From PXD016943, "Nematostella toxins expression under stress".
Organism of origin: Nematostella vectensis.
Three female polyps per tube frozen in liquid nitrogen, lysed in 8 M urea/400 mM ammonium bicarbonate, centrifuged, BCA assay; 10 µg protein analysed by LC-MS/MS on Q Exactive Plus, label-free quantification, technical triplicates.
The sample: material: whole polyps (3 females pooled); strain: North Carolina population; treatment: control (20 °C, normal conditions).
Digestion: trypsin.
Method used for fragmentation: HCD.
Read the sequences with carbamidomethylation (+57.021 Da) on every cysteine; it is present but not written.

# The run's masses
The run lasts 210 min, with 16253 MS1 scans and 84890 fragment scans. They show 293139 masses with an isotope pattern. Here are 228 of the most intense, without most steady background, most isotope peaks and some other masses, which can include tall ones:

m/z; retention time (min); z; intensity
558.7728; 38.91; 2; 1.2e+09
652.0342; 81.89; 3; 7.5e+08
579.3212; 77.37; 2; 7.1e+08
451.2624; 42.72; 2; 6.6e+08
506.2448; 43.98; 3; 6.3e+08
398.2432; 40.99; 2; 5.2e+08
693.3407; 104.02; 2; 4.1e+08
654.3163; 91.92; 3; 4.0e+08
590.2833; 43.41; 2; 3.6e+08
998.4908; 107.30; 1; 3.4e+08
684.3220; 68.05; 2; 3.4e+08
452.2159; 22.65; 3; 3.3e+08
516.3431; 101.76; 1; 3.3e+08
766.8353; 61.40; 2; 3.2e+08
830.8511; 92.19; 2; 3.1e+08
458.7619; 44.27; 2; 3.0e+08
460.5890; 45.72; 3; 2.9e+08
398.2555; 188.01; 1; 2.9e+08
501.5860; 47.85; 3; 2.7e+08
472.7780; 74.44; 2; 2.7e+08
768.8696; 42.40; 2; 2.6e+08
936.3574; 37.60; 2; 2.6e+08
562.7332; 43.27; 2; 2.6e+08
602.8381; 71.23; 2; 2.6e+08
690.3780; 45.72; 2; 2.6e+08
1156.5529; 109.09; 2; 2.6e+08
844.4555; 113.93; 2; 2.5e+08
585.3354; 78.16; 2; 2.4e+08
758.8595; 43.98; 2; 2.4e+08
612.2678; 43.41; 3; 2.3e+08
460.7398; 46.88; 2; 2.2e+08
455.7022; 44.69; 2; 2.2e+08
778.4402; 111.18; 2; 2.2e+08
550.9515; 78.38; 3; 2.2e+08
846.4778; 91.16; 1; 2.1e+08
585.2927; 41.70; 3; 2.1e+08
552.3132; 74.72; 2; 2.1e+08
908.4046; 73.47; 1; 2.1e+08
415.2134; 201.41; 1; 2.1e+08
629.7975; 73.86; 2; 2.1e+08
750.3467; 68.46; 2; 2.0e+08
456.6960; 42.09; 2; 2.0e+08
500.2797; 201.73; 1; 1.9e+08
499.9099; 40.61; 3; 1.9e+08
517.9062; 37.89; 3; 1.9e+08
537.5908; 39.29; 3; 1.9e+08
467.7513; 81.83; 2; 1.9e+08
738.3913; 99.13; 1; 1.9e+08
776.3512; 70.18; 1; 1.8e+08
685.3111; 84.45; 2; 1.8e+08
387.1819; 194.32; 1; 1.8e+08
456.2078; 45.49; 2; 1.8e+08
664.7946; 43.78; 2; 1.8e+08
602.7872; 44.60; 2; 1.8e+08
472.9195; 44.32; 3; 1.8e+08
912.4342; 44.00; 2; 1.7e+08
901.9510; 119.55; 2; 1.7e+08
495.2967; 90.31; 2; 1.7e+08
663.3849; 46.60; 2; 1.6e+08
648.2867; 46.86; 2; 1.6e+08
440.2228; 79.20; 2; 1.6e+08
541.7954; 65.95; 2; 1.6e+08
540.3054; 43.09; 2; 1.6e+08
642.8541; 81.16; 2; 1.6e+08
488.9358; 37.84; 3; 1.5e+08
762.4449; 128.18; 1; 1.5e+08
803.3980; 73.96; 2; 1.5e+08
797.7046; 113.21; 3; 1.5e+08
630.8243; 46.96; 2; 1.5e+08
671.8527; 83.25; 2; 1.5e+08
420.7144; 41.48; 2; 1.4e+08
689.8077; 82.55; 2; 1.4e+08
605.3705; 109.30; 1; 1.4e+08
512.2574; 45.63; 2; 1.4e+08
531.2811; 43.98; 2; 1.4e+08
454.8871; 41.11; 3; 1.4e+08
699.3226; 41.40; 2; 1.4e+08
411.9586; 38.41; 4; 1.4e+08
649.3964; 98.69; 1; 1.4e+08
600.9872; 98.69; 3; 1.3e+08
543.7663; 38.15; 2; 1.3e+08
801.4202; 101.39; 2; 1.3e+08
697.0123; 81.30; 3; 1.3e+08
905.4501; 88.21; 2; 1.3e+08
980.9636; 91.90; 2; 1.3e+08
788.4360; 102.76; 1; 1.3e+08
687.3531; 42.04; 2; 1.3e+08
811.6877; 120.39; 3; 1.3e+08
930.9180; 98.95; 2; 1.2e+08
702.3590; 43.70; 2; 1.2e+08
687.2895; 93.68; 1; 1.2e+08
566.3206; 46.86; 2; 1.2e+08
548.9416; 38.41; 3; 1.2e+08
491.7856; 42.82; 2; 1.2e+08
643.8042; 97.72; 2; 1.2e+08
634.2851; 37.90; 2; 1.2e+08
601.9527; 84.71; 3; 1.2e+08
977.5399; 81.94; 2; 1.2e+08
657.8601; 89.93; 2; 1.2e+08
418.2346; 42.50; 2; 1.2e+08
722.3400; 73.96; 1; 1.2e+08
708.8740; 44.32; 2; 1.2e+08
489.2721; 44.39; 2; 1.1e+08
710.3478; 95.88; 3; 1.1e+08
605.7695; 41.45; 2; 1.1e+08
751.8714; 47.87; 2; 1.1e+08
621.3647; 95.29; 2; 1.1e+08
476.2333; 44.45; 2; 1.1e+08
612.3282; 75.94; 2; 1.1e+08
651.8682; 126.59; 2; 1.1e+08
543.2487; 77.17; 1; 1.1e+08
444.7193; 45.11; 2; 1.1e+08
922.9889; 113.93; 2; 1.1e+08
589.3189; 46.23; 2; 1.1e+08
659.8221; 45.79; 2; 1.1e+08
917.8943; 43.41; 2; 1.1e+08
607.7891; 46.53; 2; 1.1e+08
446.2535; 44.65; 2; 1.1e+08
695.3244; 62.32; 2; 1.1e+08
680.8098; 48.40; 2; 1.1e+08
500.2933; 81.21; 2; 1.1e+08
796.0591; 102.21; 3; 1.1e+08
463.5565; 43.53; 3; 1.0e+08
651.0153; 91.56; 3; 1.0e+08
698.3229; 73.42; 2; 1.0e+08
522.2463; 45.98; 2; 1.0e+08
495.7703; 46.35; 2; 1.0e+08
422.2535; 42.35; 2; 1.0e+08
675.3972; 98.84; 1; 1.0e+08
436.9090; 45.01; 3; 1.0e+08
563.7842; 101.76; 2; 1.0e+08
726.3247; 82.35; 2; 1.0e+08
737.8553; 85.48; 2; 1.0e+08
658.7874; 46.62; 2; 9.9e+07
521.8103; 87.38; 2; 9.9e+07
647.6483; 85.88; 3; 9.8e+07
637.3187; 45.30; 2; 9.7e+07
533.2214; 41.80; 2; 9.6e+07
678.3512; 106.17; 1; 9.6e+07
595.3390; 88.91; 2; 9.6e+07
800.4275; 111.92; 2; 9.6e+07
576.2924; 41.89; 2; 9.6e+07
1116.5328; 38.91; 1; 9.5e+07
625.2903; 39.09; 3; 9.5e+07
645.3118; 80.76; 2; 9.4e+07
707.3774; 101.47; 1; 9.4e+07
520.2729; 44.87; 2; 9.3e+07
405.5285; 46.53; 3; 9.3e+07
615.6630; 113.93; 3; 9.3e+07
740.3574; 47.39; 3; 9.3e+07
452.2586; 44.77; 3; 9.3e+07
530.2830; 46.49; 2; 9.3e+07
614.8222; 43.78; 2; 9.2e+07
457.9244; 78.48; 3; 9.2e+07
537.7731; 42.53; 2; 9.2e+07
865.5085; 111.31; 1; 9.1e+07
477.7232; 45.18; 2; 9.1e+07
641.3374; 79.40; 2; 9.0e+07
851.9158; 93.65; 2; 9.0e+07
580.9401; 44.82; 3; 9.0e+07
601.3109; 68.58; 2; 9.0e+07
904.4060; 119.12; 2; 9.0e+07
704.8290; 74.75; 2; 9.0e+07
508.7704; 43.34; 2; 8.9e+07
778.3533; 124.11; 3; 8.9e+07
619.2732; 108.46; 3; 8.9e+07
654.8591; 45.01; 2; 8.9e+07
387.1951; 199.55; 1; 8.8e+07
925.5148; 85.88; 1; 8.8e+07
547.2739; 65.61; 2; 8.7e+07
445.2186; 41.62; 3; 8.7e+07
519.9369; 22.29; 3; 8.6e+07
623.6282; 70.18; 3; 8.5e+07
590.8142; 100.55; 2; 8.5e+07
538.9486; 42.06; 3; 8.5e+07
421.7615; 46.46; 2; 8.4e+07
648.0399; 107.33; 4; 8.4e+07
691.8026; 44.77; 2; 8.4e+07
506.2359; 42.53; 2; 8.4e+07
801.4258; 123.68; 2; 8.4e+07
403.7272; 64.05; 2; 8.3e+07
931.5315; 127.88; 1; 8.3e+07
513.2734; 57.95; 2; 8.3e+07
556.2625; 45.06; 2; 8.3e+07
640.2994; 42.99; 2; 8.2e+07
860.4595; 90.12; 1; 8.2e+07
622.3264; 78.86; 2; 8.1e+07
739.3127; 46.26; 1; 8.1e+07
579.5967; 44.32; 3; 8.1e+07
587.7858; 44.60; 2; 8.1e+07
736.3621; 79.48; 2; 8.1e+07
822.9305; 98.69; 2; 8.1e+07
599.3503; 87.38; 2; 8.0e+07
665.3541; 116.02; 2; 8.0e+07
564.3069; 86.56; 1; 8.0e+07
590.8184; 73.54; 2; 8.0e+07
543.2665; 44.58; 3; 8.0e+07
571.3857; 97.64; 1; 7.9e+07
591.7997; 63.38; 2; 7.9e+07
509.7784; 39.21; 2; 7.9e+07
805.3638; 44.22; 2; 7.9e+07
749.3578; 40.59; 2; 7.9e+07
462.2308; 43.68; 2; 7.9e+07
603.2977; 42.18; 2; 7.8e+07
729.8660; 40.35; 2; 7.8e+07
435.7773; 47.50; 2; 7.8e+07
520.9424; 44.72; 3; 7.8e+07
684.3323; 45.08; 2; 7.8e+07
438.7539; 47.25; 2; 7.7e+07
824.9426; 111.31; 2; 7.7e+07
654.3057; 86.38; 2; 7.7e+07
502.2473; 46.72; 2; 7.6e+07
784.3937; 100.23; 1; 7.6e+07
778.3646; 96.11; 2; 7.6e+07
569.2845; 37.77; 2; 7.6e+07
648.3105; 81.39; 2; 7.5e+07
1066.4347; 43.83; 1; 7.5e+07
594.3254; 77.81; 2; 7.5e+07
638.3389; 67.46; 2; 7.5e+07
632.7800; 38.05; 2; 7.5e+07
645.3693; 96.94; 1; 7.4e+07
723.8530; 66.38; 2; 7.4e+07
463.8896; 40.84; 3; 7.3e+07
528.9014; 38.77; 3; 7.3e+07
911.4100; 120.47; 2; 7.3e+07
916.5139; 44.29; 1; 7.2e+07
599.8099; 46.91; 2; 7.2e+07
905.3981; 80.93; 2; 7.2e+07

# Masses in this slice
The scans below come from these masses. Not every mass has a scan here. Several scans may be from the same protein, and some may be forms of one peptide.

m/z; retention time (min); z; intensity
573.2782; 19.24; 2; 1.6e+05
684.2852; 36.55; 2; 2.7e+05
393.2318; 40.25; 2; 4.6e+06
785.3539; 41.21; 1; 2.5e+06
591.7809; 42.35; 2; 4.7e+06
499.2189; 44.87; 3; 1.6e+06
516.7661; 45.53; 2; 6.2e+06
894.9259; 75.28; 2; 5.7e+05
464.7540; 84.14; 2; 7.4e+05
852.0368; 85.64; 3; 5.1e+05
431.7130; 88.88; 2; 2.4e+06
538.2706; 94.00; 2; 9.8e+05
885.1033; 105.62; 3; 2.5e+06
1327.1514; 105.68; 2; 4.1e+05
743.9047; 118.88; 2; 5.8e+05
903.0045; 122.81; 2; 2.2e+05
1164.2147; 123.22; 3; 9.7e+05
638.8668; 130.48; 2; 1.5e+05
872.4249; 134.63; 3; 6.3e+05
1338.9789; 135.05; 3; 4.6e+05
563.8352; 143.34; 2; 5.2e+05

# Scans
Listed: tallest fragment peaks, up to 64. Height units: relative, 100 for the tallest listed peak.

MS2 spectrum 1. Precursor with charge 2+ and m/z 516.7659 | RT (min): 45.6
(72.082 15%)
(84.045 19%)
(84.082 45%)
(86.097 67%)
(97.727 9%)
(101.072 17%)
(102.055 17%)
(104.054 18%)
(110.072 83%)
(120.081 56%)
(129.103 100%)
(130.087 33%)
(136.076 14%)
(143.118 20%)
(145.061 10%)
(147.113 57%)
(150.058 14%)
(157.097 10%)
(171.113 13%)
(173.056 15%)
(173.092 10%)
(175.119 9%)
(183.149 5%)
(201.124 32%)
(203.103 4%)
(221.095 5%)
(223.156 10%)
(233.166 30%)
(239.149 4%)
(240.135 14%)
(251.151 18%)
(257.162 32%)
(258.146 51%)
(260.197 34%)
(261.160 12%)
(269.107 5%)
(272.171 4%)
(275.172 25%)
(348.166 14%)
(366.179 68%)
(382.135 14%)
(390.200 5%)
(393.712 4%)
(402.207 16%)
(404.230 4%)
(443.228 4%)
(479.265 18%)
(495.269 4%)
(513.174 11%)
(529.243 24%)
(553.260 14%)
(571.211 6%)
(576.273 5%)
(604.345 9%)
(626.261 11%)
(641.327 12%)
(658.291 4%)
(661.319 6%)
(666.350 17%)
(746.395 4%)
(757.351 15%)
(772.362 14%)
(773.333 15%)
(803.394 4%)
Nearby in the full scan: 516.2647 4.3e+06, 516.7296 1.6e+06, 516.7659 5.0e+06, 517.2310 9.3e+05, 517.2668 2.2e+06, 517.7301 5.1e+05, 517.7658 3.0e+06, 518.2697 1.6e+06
What each peak is:
y1: 147.113
y2: 260.197
y5: 641.327
y6: 772.362
y7²⁺: 443.228
b2: 261.160
b6: 773.333
y1-H2O: 129.103
y1-NH3: 130.087
a2: 233.166
int HED: 382.135
int MHED: 513.174
Imm-E-H2O: 84.045
Imm-K-NH3: 84.082
Imm-L/I: 86.097
Imm-E: 102.055
Imm-M: 104.054
Imm-H: 110.072
Imm-F: 120.081
Call: FLMHEDIK
Probability correct: 95%
Other contenders: none
Looks chimeric with: DLHLYDQK, charge 2, m/z 516.26; its peaks: y2 275.172, b3 366.179, y3 390.200, b4 479.265, y4 553.260, y5 666.350, b6 757.351

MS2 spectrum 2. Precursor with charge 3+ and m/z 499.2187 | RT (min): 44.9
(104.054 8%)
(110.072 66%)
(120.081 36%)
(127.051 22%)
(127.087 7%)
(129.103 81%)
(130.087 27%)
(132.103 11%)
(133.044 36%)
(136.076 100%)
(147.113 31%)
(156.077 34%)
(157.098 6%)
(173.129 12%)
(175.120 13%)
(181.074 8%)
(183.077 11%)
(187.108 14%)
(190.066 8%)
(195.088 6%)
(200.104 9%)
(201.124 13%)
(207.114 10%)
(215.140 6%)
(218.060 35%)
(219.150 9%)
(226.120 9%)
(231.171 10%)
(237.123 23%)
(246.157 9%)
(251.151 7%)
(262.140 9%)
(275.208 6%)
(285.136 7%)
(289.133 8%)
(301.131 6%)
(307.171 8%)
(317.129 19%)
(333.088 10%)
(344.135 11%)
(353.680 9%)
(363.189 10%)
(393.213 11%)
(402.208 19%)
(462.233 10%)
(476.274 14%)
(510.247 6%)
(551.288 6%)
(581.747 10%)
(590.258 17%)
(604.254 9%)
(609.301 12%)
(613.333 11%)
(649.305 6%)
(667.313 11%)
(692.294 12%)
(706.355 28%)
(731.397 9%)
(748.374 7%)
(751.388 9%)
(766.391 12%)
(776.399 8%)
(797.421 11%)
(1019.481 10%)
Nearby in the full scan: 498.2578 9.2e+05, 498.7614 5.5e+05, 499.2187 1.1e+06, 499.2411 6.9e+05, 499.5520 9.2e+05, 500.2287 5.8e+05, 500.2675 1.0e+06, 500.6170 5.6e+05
What each peak is:
y1: 147.113
y2: 262.140
y3: 363.189
y4: 476.274
y5: 613.333
y5²⁺: 307.171
y6: 776.399
y9: 1019.481
y9²⁺: 510.247
y10²⁺: 590.258
b2: 218.060
b3: 317.129
y1-H2O: 129.103
y1-NH3: 130.087
y10-NH3²⁺: 581.747
a1: 133.044
a2: 190.066
a3: 289.133
int GV: 157.098
int LT: 215.140
int HL: 251.151
int YH: 301.131
int CGD: 333.088
Imm-H: 110.072
Imm-Y: 136.076
Call: CGVCGDAYHLTDK
Probability correct: 99%
Other contenders: none

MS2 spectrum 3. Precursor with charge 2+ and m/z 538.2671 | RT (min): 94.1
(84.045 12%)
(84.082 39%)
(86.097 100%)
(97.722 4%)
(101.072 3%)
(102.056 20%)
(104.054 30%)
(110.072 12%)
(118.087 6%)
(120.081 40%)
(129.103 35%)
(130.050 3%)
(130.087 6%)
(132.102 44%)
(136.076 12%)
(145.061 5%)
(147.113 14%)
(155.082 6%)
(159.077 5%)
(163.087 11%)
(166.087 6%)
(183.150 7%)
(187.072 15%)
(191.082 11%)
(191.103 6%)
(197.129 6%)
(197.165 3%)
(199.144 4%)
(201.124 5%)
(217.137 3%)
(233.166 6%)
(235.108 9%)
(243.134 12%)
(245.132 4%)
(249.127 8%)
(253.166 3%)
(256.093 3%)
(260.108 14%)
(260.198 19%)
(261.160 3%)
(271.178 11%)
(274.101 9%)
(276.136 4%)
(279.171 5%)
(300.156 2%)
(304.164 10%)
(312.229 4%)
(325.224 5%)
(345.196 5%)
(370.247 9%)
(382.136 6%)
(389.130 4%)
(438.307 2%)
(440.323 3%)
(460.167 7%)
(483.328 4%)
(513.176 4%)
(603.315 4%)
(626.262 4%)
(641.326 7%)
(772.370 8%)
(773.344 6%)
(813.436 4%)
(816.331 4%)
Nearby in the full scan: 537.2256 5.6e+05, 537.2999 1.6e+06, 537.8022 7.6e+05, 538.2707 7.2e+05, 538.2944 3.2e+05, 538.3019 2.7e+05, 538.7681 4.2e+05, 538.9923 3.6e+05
What each peak is:
y1: 147.113
y2: 260.198
y5: 641.326
y6: 772.370
b1: 191.082
b2: 304.164
b6: 816.331
y1-H2O: 129.103
y1-NH3: 130.087
a1: 163.087
int HED: 382.136
int MHED: 513.176
Imm-E-H2O: 84.045
Imm-K-NH3: 84.082
Imm-L/I: 86.097
Imm-E: 102.056
Imm-M: 104.054
Imm-H: 110.072
Imm-F: 120.081
Call: (carb)-FLMHEDIK
Probability correct: 40%
Other contenders: none

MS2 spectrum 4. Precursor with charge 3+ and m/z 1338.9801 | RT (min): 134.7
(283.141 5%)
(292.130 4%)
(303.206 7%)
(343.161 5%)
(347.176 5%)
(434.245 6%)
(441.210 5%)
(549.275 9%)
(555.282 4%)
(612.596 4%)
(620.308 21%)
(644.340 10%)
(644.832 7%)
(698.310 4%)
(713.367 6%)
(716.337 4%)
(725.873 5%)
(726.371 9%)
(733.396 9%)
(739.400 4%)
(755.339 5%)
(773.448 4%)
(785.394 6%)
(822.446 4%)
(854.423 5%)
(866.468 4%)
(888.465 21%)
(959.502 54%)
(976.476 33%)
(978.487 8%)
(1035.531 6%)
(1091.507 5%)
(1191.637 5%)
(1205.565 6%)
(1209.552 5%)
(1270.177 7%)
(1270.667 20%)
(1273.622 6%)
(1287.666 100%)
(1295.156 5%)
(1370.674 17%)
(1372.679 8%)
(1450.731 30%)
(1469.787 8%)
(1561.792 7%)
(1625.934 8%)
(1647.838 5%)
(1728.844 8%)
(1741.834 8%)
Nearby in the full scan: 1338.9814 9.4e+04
What each peak is:
y3: 303.206
y4: 434.245
y5: 549.275
y6: 620.308
y7: 733.396
y9: 976.476
y12: 1287.666
y12²⁺: 644.340
y13: 1450.731
y13²⁺: 725.873
y15: 1741.834
b6: 773.448
b7: 888.465
b8: 959.502
b12: 1370.674
b16: 1728.844
b18²⁺: 978.487
y14-NH3: 1561.792
b22-NH3²⁺: 1209.552
int PGQ: 283.141
int YQ: 292.130
int PTINE: 555.282
y13²⁺ M+1: 726.371
Call: FVIYHLDAPGQETGAENLSNDYQYPTINELADMVGK as its M+2 isotope
Probability correct: 85%
Other contenders: none

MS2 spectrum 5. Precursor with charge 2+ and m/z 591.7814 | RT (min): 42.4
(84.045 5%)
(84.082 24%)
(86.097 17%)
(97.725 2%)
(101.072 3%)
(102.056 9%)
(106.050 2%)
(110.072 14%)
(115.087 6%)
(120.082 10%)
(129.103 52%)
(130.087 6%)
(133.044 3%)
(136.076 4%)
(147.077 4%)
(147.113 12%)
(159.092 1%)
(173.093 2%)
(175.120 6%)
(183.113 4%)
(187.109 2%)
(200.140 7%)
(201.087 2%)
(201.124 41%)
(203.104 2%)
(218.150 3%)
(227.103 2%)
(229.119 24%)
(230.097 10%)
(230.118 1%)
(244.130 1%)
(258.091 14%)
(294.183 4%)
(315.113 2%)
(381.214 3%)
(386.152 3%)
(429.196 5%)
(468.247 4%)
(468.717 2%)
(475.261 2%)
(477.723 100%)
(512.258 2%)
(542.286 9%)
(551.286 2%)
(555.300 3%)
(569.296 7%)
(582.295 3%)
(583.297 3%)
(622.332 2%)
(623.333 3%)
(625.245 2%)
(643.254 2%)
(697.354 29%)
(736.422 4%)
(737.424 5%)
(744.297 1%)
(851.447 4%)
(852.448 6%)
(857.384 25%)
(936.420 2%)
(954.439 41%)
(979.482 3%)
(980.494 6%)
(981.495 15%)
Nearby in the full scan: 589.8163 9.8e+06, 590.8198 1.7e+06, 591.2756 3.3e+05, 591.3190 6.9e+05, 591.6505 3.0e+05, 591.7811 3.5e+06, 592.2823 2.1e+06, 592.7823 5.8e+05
What each peak is:
y1: 147.113
y2: 294.183
y3: 381.214
y4: 468.247
y5: 569.296
y7: 697.354
y8: 857.384
y8²⁺: 429.196
y9: 954.439
y9²⁺: 477.723
b2: 229.119
y1-H2O: 129.103
y1-NH3: 130.087
y5-H2O: 551.286
y9-H2O: 936.420
y9-H2O²⁺: 468.717
a2: 201.124
int AT: 173.093
int EP: 227.103
int PC-CO: 230.097
int PC: 258.091
int PCG: 315.113
int PCGA: 386.152
Imm-E-H2O: 84.045
Imm-K-NH3: 84.082
Imm-E: 102.056
Imm-F: 120.082
Imm-C(cam): 133.044
Call: VEPCGATSSFK
Probability correct: 99%
Other contenders: none

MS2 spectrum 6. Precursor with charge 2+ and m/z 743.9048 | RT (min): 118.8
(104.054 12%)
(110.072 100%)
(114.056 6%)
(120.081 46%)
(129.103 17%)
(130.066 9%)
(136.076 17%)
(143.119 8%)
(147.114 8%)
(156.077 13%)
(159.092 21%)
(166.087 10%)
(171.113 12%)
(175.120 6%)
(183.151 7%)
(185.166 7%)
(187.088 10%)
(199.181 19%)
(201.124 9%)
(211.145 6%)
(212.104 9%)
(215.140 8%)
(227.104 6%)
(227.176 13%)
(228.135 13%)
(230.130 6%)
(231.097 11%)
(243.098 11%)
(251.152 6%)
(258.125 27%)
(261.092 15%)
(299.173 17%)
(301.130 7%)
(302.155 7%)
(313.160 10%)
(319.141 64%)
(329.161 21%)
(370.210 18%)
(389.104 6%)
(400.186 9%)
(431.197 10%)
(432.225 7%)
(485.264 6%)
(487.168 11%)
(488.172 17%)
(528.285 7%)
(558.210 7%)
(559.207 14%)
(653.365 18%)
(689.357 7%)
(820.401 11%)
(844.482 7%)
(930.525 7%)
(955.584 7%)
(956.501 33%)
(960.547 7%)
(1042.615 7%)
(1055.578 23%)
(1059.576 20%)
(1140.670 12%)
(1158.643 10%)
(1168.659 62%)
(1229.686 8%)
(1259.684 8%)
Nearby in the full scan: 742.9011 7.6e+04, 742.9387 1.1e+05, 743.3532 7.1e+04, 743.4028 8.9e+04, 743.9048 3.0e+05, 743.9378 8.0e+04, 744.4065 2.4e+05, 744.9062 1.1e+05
What each peak is:
y1: 147.114
y8: 844.482
y11: 1059.576
y12: 1158.643
y13: 1229.686
b2: 258.125
b3: 329.161
y1-H2O: 129.103
a2: 230.130
Imm-W: 159.092
Call: AWAVGSAAGLDDLLK
Probability correct: 80%
Other contenders: none

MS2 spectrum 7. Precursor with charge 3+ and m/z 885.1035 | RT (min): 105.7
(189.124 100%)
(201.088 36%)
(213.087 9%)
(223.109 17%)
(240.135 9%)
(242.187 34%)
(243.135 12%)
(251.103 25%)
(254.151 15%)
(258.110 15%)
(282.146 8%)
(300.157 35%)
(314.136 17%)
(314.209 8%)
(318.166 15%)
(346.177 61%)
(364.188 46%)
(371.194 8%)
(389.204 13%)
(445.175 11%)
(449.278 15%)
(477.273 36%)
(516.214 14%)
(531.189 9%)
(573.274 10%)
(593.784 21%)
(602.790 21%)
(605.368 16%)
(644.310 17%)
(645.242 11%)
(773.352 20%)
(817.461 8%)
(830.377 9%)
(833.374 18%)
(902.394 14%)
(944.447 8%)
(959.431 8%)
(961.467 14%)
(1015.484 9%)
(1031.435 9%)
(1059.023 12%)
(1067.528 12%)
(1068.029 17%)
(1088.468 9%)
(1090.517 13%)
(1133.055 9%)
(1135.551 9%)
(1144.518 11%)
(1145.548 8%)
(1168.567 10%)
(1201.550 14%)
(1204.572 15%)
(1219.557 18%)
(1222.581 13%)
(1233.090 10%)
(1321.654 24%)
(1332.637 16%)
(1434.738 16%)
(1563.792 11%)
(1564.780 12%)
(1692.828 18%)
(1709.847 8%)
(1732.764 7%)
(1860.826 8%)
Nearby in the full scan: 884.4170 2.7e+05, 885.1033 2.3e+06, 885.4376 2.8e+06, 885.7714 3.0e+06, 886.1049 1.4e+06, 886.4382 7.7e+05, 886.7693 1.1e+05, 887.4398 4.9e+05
What each peak is:
y2: 189.124
y3: 318.166
y4: 389.204
y8: 833.374
y9: 961.467
y10: 1090.517
y11: 1219.557
y12: 1332.637
y21²⁺: 1145.548
b2: 251.103
b3: 364.188
b4: 477.273
b5: 605.368
b10: 1135.551
b11: 1222.581
b12: 1321.654
b13: 1434.738
b14: 1563.792
b15: 1692.828
b19²⁺: 1067.528
b20²⁺: 1133.055
b21²⁺: 1168.567
b22²⁺: 1233.090
y3-H2O: 300.157
y4-H2O: 371.194
y9-NH3: 944.447
y11-H2O: 1201.550
b3-H2O: 346.177
b11-H2O: 1204.572
b11-H2O²⁺: 602.790
b19-NH3²⁺: 1059.023
a2: 223.109
a4: 449.278
int AE: 201.088
int PD: 213.087
int LK: 242.187
int LE: 243.135
int AEG: 258.110
int PDT: 314.136
int SIL: 314.209
int PDTM: 445.175
int PDTMA: 516.214
int PDCGT: 531.189
b19²⁺ M+1: 1068.029
Call: YSILKPDCGTSVLEEKPDTMAEGL
Probability correct: 99%
Other contenders: none

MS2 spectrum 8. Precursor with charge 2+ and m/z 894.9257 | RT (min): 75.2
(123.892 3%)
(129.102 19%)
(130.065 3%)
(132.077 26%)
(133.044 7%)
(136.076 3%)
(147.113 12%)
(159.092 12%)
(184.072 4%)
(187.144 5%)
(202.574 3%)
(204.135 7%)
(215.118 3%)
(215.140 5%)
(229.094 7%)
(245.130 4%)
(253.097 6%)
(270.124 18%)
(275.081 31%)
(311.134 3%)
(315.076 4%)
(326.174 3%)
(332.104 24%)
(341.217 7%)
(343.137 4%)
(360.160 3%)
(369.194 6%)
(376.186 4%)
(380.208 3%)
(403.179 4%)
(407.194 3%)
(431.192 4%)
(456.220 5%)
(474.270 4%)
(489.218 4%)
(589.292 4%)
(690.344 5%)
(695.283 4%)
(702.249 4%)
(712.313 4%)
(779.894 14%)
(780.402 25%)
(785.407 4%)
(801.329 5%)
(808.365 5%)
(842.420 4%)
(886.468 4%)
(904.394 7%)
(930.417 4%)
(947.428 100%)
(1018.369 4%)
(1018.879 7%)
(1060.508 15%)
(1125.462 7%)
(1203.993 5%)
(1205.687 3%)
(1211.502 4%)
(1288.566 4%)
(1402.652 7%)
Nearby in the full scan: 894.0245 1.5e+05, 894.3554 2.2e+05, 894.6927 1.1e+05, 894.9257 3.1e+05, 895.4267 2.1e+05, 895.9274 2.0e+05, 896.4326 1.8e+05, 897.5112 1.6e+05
What each peak is:
y1: 147.113
y4: 474.270
y5: 589.292
y6: 690.344
y8: 947.428
y9: 1060.508
y12: 1402.652
b7: 842.420
y1-H2O: 129.102
y8-NH3: 930.417
b2-H2O: 270.124
b3-H2O: 369.194
b6-NH3: 712.313
int NNN: 343.137
int NNNL: 456.220
int PCTDNN: 702.249
Imm-C(cam): 133.044
Imm-W: 159.092
Call: WTVNNNLPCTDNNVK
Probability correct: 98%
Other contenders: none

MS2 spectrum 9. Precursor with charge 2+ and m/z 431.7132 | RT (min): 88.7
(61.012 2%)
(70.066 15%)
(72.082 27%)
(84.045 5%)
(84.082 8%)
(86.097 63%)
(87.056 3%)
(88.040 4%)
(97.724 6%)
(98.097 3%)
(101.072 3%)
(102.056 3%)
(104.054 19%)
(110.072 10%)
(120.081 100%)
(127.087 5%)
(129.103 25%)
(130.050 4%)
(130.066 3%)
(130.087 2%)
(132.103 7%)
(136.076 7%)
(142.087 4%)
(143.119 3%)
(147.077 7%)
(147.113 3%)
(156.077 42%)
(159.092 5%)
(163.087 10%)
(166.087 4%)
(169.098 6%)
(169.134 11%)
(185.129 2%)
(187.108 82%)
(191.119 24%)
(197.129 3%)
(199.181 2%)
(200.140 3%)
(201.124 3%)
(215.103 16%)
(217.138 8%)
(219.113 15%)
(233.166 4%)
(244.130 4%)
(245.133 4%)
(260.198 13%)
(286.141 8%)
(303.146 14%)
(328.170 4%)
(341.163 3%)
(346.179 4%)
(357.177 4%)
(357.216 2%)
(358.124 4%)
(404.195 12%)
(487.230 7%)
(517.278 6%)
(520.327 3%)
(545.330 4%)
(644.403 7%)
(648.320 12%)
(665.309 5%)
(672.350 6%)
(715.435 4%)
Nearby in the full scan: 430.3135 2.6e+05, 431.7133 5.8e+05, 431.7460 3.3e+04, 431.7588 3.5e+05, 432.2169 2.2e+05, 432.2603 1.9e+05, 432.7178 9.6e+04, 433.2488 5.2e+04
What each peak is:
y1: 156.077
y2: 303.146
y3: 404.195
y4: 517.278
y5: 648.320
b2: 215.103
a1: 88.040
a2: 187.108
int MI-CO: 217.138
int MI: 245.133
int MIT-H2O: 328.170
int MIT: 346.179
Imm-V: 72.082
Imm-L/I: 86.097
Imm-M: 104.054
Imm-H: 110.072
Imm-F: 120.081
Call: DVMITFH
Probability correct: 95%
Other contenders: none

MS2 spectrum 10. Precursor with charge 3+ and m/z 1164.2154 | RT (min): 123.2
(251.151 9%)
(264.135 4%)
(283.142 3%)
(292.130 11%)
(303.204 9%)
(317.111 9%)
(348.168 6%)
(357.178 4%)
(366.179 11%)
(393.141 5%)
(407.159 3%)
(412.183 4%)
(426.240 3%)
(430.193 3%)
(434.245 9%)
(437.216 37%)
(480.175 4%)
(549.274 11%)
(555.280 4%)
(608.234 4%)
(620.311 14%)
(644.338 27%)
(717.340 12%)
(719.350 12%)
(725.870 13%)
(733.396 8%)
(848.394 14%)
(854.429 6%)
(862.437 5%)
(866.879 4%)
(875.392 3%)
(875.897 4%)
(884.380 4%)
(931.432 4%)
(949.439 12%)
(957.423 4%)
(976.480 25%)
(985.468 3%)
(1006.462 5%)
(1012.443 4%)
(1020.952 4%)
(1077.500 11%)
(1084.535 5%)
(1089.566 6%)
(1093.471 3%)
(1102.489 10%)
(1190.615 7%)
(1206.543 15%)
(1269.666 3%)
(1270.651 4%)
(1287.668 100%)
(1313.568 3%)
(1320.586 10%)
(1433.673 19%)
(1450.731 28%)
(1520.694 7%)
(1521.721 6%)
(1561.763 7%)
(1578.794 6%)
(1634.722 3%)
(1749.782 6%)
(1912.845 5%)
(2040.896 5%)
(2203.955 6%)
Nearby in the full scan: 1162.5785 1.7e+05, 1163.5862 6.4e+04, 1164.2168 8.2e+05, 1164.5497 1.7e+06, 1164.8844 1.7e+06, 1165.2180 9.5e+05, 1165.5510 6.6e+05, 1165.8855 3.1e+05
What each peak is:
y3: 303.204
y4: 434.245
y5: 549.274
y6: 620.311
y7: 733.396
y8: 862.437
y9: 976.480
y10: 1089.566
y11: 1190.615
y12: 1287.668
y12²⁺: 644.338
y13: 1450.731
y13²⁺: 725.870
y14: 1578.794
b2: 251.151
b3: 366.179
b4: 437.216
b7: 719.350
b8: 848.394
b9: 949.439
b10: 1006.462
b11: 1077.500
b12: 1206.543
b13: 1320.586
b14: 1433.673
b14²⁺: 717.340
b15: 1520.694
b17: 1749.782
b17²⁺: 875.392
b18: 1912.845
b19: 2040.896
b19²⁺: 1020.952
b20: 2203.955
b20²⁺: 1102.489
y12-H2O: 1269.666
y12-NH3: 1270.651
y14-NH3: 1561.763
b3-H2O: 348.168
b9-H2O: 931.432
b17-NH3²⁺: 866.879
b19-NH3²⁺: 1012.443
b20-H2O²⁺: 1093.471
int YQ-CO: 264.135
int PGQ: 283.142
int YQ: 292.130
int SND: 317.111
int ENL: 357.178
int NDY: 393.141
int DYQ: 407.159
int PGQE: 412.183
int PTIN: 426.240
int LSND: 430.193
int SNDY: 480.175
int PTINE: 555.280
b17²⁺ M+1: 875.897
Call: HLDAPGQETGAENLSNDYQYPTINELADMVGK
Probability correct: 99%
Other contenders: none

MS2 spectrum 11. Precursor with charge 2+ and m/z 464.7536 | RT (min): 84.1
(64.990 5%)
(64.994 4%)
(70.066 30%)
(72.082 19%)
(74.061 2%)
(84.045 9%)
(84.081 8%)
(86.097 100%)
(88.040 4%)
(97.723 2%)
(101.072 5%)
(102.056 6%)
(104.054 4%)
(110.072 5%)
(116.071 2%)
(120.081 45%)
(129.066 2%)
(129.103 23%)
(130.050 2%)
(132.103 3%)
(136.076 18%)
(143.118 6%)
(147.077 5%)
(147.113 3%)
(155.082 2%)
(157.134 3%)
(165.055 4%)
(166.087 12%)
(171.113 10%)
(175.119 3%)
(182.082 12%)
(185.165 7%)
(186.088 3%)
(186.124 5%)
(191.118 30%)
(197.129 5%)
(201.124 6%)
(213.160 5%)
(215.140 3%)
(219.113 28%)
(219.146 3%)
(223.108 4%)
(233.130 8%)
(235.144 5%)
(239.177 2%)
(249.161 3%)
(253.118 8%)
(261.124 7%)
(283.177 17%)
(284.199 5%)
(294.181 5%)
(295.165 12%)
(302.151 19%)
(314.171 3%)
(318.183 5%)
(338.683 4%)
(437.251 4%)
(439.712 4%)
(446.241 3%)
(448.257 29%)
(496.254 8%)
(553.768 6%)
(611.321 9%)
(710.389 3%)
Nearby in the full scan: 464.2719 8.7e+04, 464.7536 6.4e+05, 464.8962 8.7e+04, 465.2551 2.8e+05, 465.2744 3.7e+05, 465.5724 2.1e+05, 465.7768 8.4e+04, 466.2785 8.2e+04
What each peak is:
y1: 166.087
y2: 294.181
y4: 448.257
y5: 611.321
y6: 710.389
b2: 219.113
b3: 318.183
a2: 191.118
int PGK: 283.177
int YPGK: 446.241
Imm-P: 70.066
Imm-V: 72.082
Imm-K-NH3: 84.081
Imm-F: 120.081
Imm-Y: 136.076
Call: AFVYPGKF
Probability correct: 95%
Other contenders: none

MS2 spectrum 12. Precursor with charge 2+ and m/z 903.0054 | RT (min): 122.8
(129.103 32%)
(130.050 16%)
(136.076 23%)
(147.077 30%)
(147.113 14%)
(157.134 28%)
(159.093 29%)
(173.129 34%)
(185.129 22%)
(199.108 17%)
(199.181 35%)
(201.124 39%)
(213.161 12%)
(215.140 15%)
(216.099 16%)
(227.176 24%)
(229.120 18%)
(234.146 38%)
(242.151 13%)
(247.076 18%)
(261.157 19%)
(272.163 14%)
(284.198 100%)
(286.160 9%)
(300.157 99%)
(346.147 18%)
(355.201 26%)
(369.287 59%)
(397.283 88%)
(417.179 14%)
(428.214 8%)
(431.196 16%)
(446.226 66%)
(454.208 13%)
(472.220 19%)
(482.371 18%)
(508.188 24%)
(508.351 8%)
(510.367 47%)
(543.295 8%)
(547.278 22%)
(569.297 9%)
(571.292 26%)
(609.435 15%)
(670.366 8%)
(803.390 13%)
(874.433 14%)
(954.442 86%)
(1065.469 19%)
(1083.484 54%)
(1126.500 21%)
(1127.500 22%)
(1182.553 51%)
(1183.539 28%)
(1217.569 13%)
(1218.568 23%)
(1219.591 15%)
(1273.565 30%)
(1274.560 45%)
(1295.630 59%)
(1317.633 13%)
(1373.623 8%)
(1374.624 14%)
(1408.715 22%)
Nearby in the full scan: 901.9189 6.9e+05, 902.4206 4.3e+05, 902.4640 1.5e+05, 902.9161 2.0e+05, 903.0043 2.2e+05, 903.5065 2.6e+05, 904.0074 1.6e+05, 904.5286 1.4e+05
Relative to scan 5, the neutral mass is about 622.45 Da heavier. Shared peaks include scan 5's y1, y5 and y9.
What each peak is:
y1: 147.113
y5: 569.297
y9: 954.442
y10: 1083.484
y11: 1182.553
y12: 1295.630
y13: 1408.715
b2: 227.176
b3: 284.198
b4: 397.283
b5: 510.367
y1-H2O: 129.103
y10-H2O: 1065.469
a2: 199.181
a4: 369.287
a5: 482.371
Call: ILGLILVEPCGATSSFK
Probability correct: 99%
Other contenders: none
Looks chimeric with: ALDMVFGMDQFTPDSK, charge 2, m/z 901.42; its peaks: b2 185.129, y2 234.146, b3 300.157, b4 431.196, y4 446.226, y5 547.278

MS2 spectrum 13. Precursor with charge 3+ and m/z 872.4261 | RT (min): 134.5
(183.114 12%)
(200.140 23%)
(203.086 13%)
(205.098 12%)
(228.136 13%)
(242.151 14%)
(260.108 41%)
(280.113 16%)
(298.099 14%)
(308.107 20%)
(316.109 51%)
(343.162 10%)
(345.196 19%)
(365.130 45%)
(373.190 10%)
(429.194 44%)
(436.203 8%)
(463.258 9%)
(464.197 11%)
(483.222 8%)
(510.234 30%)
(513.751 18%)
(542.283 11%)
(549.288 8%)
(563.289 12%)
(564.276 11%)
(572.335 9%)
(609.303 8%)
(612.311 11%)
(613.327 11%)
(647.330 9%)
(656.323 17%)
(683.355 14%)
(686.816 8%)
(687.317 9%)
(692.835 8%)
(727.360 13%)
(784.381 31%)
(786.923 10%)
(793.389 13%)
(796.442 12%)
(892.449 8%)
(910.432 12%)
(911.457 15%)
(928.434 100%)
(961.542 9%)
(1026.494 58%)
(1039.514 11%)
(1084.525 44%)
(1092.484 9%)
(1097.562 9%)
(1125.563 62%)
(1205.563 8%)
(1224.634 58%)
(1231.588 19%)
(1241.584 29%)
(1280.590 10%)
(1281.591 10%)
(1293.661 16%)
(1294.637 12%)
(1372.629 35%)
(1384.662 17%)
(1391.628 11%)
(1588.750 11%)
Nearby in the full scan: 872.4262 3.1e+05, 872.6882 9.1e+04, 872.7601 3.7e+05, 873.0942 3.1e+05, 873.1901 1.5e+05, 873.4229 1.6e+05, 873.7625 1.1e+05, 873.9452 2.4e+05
What each peak is:
y2: 316.109
y3: 429.194
y4: 542.283
y5: 656.323
y6: 727.360
y7: 784.381
y9: 928.434
y11: 1084.525
y12: 1231.588
y13: 1391.628
b5: 612.311
b6: 683.355
b7: 796.442
b9: 1026.494
b9²⁺: 513.751
b10: 1125.563
b10²⁺: 563.289
b11: 1224.634
b12: 1384.662
b12²⁺: 692.835
b14: 1588.750
y2-H2O: 298.099
y9-H2O: 910.432
y13-H2O²⁺: 687.317
a10: 1097.562
int NI-CO: 200.140
int FG: 205.098
int NI: 228.136
int VC: 260.108
int CF-CO: 280.113
int CF: 308.107
int CFG: 365.130
int VCFG: 464.197
Call: VLDHFALDDVVCFGVGSGANILCH
Probability correct: 99%
Other contenders: none

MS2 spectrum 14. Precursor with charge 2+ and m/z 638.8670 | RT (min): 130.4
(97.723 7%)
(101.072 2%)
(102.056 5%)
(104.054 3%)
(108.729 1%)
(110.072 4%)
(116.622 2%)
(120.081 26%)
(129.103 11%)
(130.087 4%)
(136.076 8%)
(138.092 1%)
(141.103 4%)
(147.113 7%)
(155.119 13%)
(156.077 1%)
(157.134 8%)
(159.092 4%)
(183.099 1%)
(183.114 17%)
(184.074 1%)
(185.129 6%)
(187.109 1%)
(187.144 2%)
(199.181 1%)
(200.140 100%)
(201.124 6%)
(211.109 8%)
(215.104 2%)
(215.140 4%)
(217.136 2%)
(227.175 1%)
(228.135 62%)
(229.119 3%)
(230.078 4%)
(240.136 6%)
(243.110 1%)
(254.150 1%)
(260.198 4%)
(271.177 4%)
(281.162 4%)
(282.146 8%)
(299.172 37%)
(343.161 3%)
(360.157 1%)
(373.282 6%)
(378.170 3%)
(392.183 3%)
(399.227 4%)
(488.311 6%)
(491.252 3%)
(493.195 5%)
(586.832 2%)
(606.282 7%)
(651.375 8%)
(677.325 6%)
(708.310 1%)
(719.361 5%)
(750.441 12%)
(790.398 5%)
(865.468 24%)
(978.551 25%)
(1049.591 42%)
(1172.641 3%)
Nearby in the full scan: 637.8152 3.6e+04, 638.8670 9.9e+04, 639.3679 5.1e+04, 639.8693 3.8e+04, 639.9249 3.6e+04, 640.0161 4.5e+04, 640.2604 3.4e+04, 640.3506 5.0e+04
What each peak is:
y1: 147.113
y2: 260.198
y3: 373.282
y4: 488.311
y5: 651.375
y6: 750.441
y7: 865.468
y8: 978.551
y9: 1049.591
b2: 228.135
b3: 299.172
y1-H2O: 129.103
y1-NH3: 130.087
b2-NH3: 211.109
b3-H2O: 281.162
b3-NH3: 282.146
a2: 200.140
a3: 271.177
int LA-CO: 157.134
int LA: 185.129
int DV-CO: 187.109
int LI-CO: 199.181
int LD-CO: 201.124
int DV: 215.104
int LI: 227.175
int LD: 229.119
int DVY: 378.170
int YDL: 392.183
int ALDV: 399.227
int LDVY: 491.252
int DVYD: 493.195
Imm-Y: 136.076
Call: NLALDVYDLIK
Probability correct: 99%
Other contenders: none

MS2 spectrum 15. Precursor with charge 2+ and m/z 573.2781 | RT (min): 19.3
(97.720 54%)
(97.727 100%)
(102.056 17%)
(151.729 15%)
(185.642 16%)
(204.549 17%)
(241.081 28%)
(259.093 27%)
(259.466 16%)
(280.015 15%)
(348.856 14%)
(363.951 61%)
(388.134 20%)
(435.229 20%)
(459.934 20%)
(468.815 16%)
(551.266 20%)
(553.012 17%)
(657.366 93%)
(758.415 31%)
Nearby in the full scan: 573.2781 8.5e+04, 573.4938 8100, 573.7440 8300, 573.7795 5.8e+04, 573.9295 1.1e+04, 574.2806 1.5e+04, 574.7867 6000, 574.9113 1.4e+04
What each peak is:
y5: 657.366
y6: 758.415
b2: 259.093
b3: 388.134
y7-H2O²⁺: 435.229
b2-H2O: 241.081
a1: 102.056
Call: (ac)-SEETPKQER
Probability correct: 90%
Other contenders: none

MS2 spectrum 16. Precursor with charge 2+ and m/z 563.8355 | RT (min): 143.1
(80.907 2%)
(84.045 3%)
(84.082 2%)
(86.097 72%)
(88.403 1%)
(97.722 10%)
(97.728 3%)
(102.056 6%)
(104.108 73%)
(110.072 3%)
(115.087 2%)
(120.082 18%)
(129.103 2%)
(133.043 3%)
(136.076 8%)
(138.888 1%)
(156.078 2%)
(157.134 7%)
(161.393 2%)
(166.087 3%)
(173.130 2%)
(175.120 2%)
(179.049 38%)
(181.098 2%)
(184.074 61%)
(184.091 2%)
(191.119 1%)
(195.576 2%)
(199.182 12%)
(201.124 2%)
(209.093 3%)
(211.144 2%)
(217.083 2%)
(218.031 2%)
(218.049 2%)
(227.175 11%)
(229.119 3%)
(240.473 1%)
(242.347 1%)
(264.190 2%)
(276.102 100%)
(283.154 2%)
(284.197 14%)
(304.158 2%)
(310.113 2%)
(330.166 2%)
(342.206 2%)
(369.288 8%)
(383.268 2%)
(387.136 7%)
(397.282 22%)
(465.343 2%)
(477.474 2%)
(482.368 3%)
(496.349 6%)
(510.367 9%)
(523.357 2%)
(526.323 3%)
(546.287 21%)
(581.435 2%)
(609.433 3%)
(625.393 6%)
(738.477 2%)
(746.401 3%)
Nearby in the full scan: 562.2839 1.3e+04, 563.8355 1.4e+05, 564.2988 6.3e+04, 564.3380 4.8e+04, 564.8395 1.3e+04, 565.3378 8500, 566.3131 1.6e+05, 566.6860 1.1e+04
Against scan 12, the neutral mass is about 678.34 Da lighter. The peaks in common include that scan's b2, b3, b4 and b5. Moved by the same mass: scan 12's y9 to 276.102 (y2 here).
What each peak is:
y1: 179.049
y2: 276.102
b2: 227.175
b3: 284.197
b4: 397.282
b5: 510.367
y3-H2O: 387.136
a2: 199.182
a4: 369.288
int VE-CO: 201.124
int VE: 229.119
int LVE: 342.206
Imm-E-H2O: 84.045
Imm-L/I: 86.097
Imm-E: 102.056
Imm-C(cam): 133.043
Call: ILGLILVEPC
Probability correct: 99%
Other contenders: none

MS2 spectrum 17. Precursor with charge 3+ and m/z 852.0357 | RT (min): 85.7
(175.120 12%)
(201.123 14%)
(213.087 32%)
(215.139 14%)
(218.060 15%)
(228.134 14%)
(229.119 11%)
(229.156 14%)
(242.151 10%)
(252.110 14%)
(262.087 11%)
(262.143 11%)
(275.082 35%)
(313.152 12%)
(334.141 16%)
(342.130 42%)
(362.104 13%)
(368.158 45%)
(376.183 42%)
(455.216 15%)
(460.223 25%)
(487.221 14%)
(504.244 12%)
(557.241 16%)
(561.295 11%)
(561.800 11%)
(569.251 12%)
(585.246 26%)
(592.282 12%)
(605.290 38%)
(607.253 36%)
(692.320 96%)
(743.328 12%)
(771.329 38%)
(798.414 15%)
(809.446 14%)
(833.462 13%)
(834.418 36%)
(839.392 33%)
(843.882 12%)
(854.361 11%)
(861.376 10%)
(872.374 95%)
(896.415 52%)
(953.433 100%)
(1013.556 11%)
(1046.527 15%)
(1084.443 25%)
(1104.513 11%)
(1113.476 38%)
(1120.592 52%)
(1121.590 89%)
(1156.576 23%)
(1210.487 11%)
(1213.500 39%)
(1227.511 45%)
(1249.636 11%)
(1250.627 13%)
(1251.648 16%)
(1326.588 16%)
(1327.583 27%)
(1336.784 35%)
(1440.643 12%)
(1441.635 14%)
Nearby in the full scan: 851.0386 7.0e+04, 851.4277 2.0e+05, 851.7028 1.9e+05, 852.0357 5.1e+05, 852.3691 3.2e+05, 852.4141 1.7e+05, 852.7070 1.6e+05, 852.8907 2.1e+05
What each peak is:
y2: 262.143
y3: 376.183
y4: 504.244
y5: 605.290
y6: 692.320
y7: 839.392
y8: 896.415
y9: 953.433
y10: 1113.476
y10²⁺: 557.241
y11: 1227.511
b2: 262.087
b5: 585.246
b6: 771.329
b7: 872.374
b9: 1084.443
b10: 1213.500
b10²⁺: 607.253
b11: 1326.588
b12: 1440.643
y4-NH3: 487.221
y11-NH3: 1210.487
b7-H2O: 854.361
a6: 743.328
int PD: 213.087
int CG: 218.060
int LN: 228.134
int NC: 275.082
int PDE: 342.130
int PDEL: 455.216
b11 M+1: 1327.583
b12 M+1: 1441.635
Call: CTSVHWTPDELNCGGFSTQNDK as its M+1 isotope
Probability correct: 99%
Other contenders: none

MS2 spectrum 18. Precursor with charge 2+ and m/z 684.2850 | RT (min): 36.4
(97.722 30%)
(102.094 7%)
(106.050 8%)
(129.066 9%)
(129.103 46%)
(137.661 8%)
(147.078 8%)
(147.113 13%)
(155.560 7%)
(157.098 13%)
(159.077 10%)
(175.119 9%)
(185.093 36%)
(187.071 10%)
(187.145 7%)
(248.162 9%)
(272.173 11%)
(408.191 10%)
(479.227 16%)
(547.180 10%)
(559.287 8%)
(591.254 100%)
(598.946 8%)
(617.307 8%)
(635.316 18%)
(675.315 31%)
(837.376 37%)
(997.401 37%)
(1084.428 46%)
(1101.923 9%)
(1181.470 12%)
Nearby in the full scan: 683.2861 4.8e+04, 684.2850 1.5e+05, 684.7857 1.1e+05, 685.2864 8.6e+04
What each peak is:
y1: 147.113
y2: 248.162
y3: 408.191
y4: 479.227
y6: 635.316
y8: 837.376
y9: 997.401
y10: 1084.428
y11: 1181.470
y11²⁺: 591.254
b2: 187.071
y1-H2O: 129.103
y6-H2O: 617.307
a2: 159.077
int GV: 157.098
int PS: 185.093
int PSCSD: 547.180
Call: DAPSCSDGVACTK
Probability correct: 99%
Other contenders: none

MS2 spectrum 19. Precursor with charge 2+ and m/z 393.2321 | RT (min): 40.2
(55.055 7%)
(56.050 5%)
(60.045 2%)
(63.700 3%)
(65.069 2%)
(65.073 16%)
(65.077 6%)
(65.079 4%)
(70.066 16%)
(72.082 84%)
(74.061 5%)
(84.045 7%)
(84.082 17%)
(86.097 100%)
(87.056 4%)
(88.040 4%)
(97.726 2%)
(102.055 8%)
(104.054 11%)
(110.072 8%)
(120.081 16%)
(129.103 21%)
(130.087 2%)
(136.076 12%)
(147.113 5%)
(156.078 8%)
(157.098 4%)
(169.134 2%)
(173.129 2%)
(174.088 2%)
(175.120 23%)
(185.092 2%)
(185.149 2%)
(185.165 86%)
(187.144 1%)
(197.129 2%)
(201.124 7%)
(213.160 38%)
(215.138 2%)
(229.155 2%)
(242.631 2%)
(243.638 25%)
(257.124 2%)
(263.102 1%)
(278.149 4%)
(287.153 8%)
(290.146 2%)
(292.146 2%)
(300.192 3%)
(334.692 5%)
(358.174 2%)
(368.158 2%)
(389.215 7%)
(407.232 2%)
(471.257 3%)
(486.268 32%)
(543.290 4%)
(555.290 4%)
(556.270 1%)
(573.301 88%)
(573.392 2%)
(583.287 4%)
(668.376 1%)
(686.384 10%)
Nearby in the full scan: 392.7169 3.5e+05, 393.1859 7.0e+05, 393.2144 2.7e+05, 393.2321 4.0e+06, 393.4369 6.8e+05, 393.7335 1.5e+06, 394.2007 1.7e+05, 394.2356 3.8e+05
What each peak is:
y1: 175.120
y2: 290.146
y3: 389.215
y4: 486.268
y4²⁺: 243.638
y5: 573.301
y5²⁺: 287.153
y6: 686.384
b2: 213.160
b3: 300.192
y5-H2O: 555.290
y5-NH3: 556.270
y5-H2O²⁺: 278.149
y6-H2O: 668.376
y6-H2O²⁺: 334.692
a2: 185.165
int SP-CO: 157.098
int PV-CO: 169.134
int LS-CO: 173.129
int SP: 185.092
int PV: 197.129
int LS: 201.124
Imm-S: 60.045
Imm-P: 70.066
Imm-V: 72.082
Imm-L/I: 86.097
Imm-D: 88.040
Call: VLSPVDR
Probability correct: 99%
Other contenders: none

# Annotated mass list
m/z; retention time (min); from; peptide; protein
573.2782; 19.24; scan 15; (ac)-SEETPKQER; Protein NDRG3 (A7SUY2)
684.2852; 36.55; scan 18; DAPSCSDGVACTK; Uncharacterized protein (A7SGB4)
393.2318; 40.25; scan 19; VLSPVDR; Protein NDRG3 (A7SUY2)
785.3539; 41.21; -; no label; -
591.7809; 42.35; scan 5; VEPCGATSSFK; Protein NDRG3 (A7SUY2)
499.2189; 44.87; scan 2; CGVCGDAYHLTDK; Chitin-binding type-4 domain-containing protein (A7S606)
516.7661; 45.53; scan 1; FLMHEDIK; Protein NDRG3 (A7SUY2)
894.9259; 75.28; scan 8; WTVNNNLPCTDNNVK; Uncharacterized protein (A7SGB4)
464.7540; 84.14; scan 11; AFVYPGKF; Chitin-binding type-4 domain-containing protein (A7S606)
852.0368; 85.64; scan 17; CTSVHWTPDELNCGGFSTQNDK as its M+1 isotope; Chitin-binding type-4 domain-containing protein (A7S606)
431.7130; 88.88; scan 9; DVMITFH; Protein NDRG3 (A7SUY2)
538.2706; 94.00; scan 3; (carb)-FLMHEDIK (only a guess); Protein NDRG3 (A7SUY2), if the peptide is right
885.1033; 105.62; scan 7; YSILKPDCGTSVLEEKPDTMAEGL; Protein NDRG3 (A7SUY2)
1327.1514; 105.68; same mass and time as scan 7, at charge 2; YSILKPDCGTSVLEEKPDTMAEGL; Protein NDRG3 (A7SUY2)
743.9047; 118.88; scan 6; AWAVGSAAGLDDLLK (uncertain); Uncharacterized protein (A7SGB4), if the peptide is right
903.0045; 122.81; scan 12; ILGLILVEPCGATSSFK; Protein NDRG3 (A7SUY2)
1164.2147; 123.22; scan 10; HLDAPGQETGAENLSNDYQYPTINELADMVGK; Protein NDRG3 (A7SUY2)
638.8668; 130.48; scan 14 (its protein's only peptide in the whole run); NLALDVYDLIK; MIP18 family-like domain-containing protein (A7SPP5) (rests on one peptide)
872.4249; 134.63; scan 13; VLDHFALDDVVCFGVGSGANILCH; Protein NDRG3 (A7SUY2)
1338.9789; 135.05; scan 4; FVIYHLDAPGQETGAENLSNDYQYPTINELADMVGK as its M+2 isotope; Protein NDRG3 (A7SUY2)
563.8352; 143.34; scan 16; ILGLILVEPC; Protein NDRG3 (A7SUY2)

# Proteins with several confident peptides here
- Scans 1, 4, 5, 7, 9, 10, 12, 13, 15, 16 and 19: 11 peptides of Protein NDRG3 (NEMVEDRAFT_v1g247562, A7SUY2). These scans cover residues 2-10, 40-46, 59-66, 72-131, 142-158, 268-274 and 277-300 of its 336 residues. Scan 3 may belong here too.
- Scans 2, 11 and 17: 3 peptides of Chitin-binding type-4 domain-containing protein (NEMVEDRAFT_v1g54175, A7S606). These scans cover residues 32-53 and 58-78 of its 113 residues.
- Scans 8 and 18: 2 peptides of Uncharacterized protein (NEMVEDRAFT_v1g211848, A7SGB4). These scans cover residues 187-199 and 266-280 of its 2737 residues. Scan 6 may belong here too.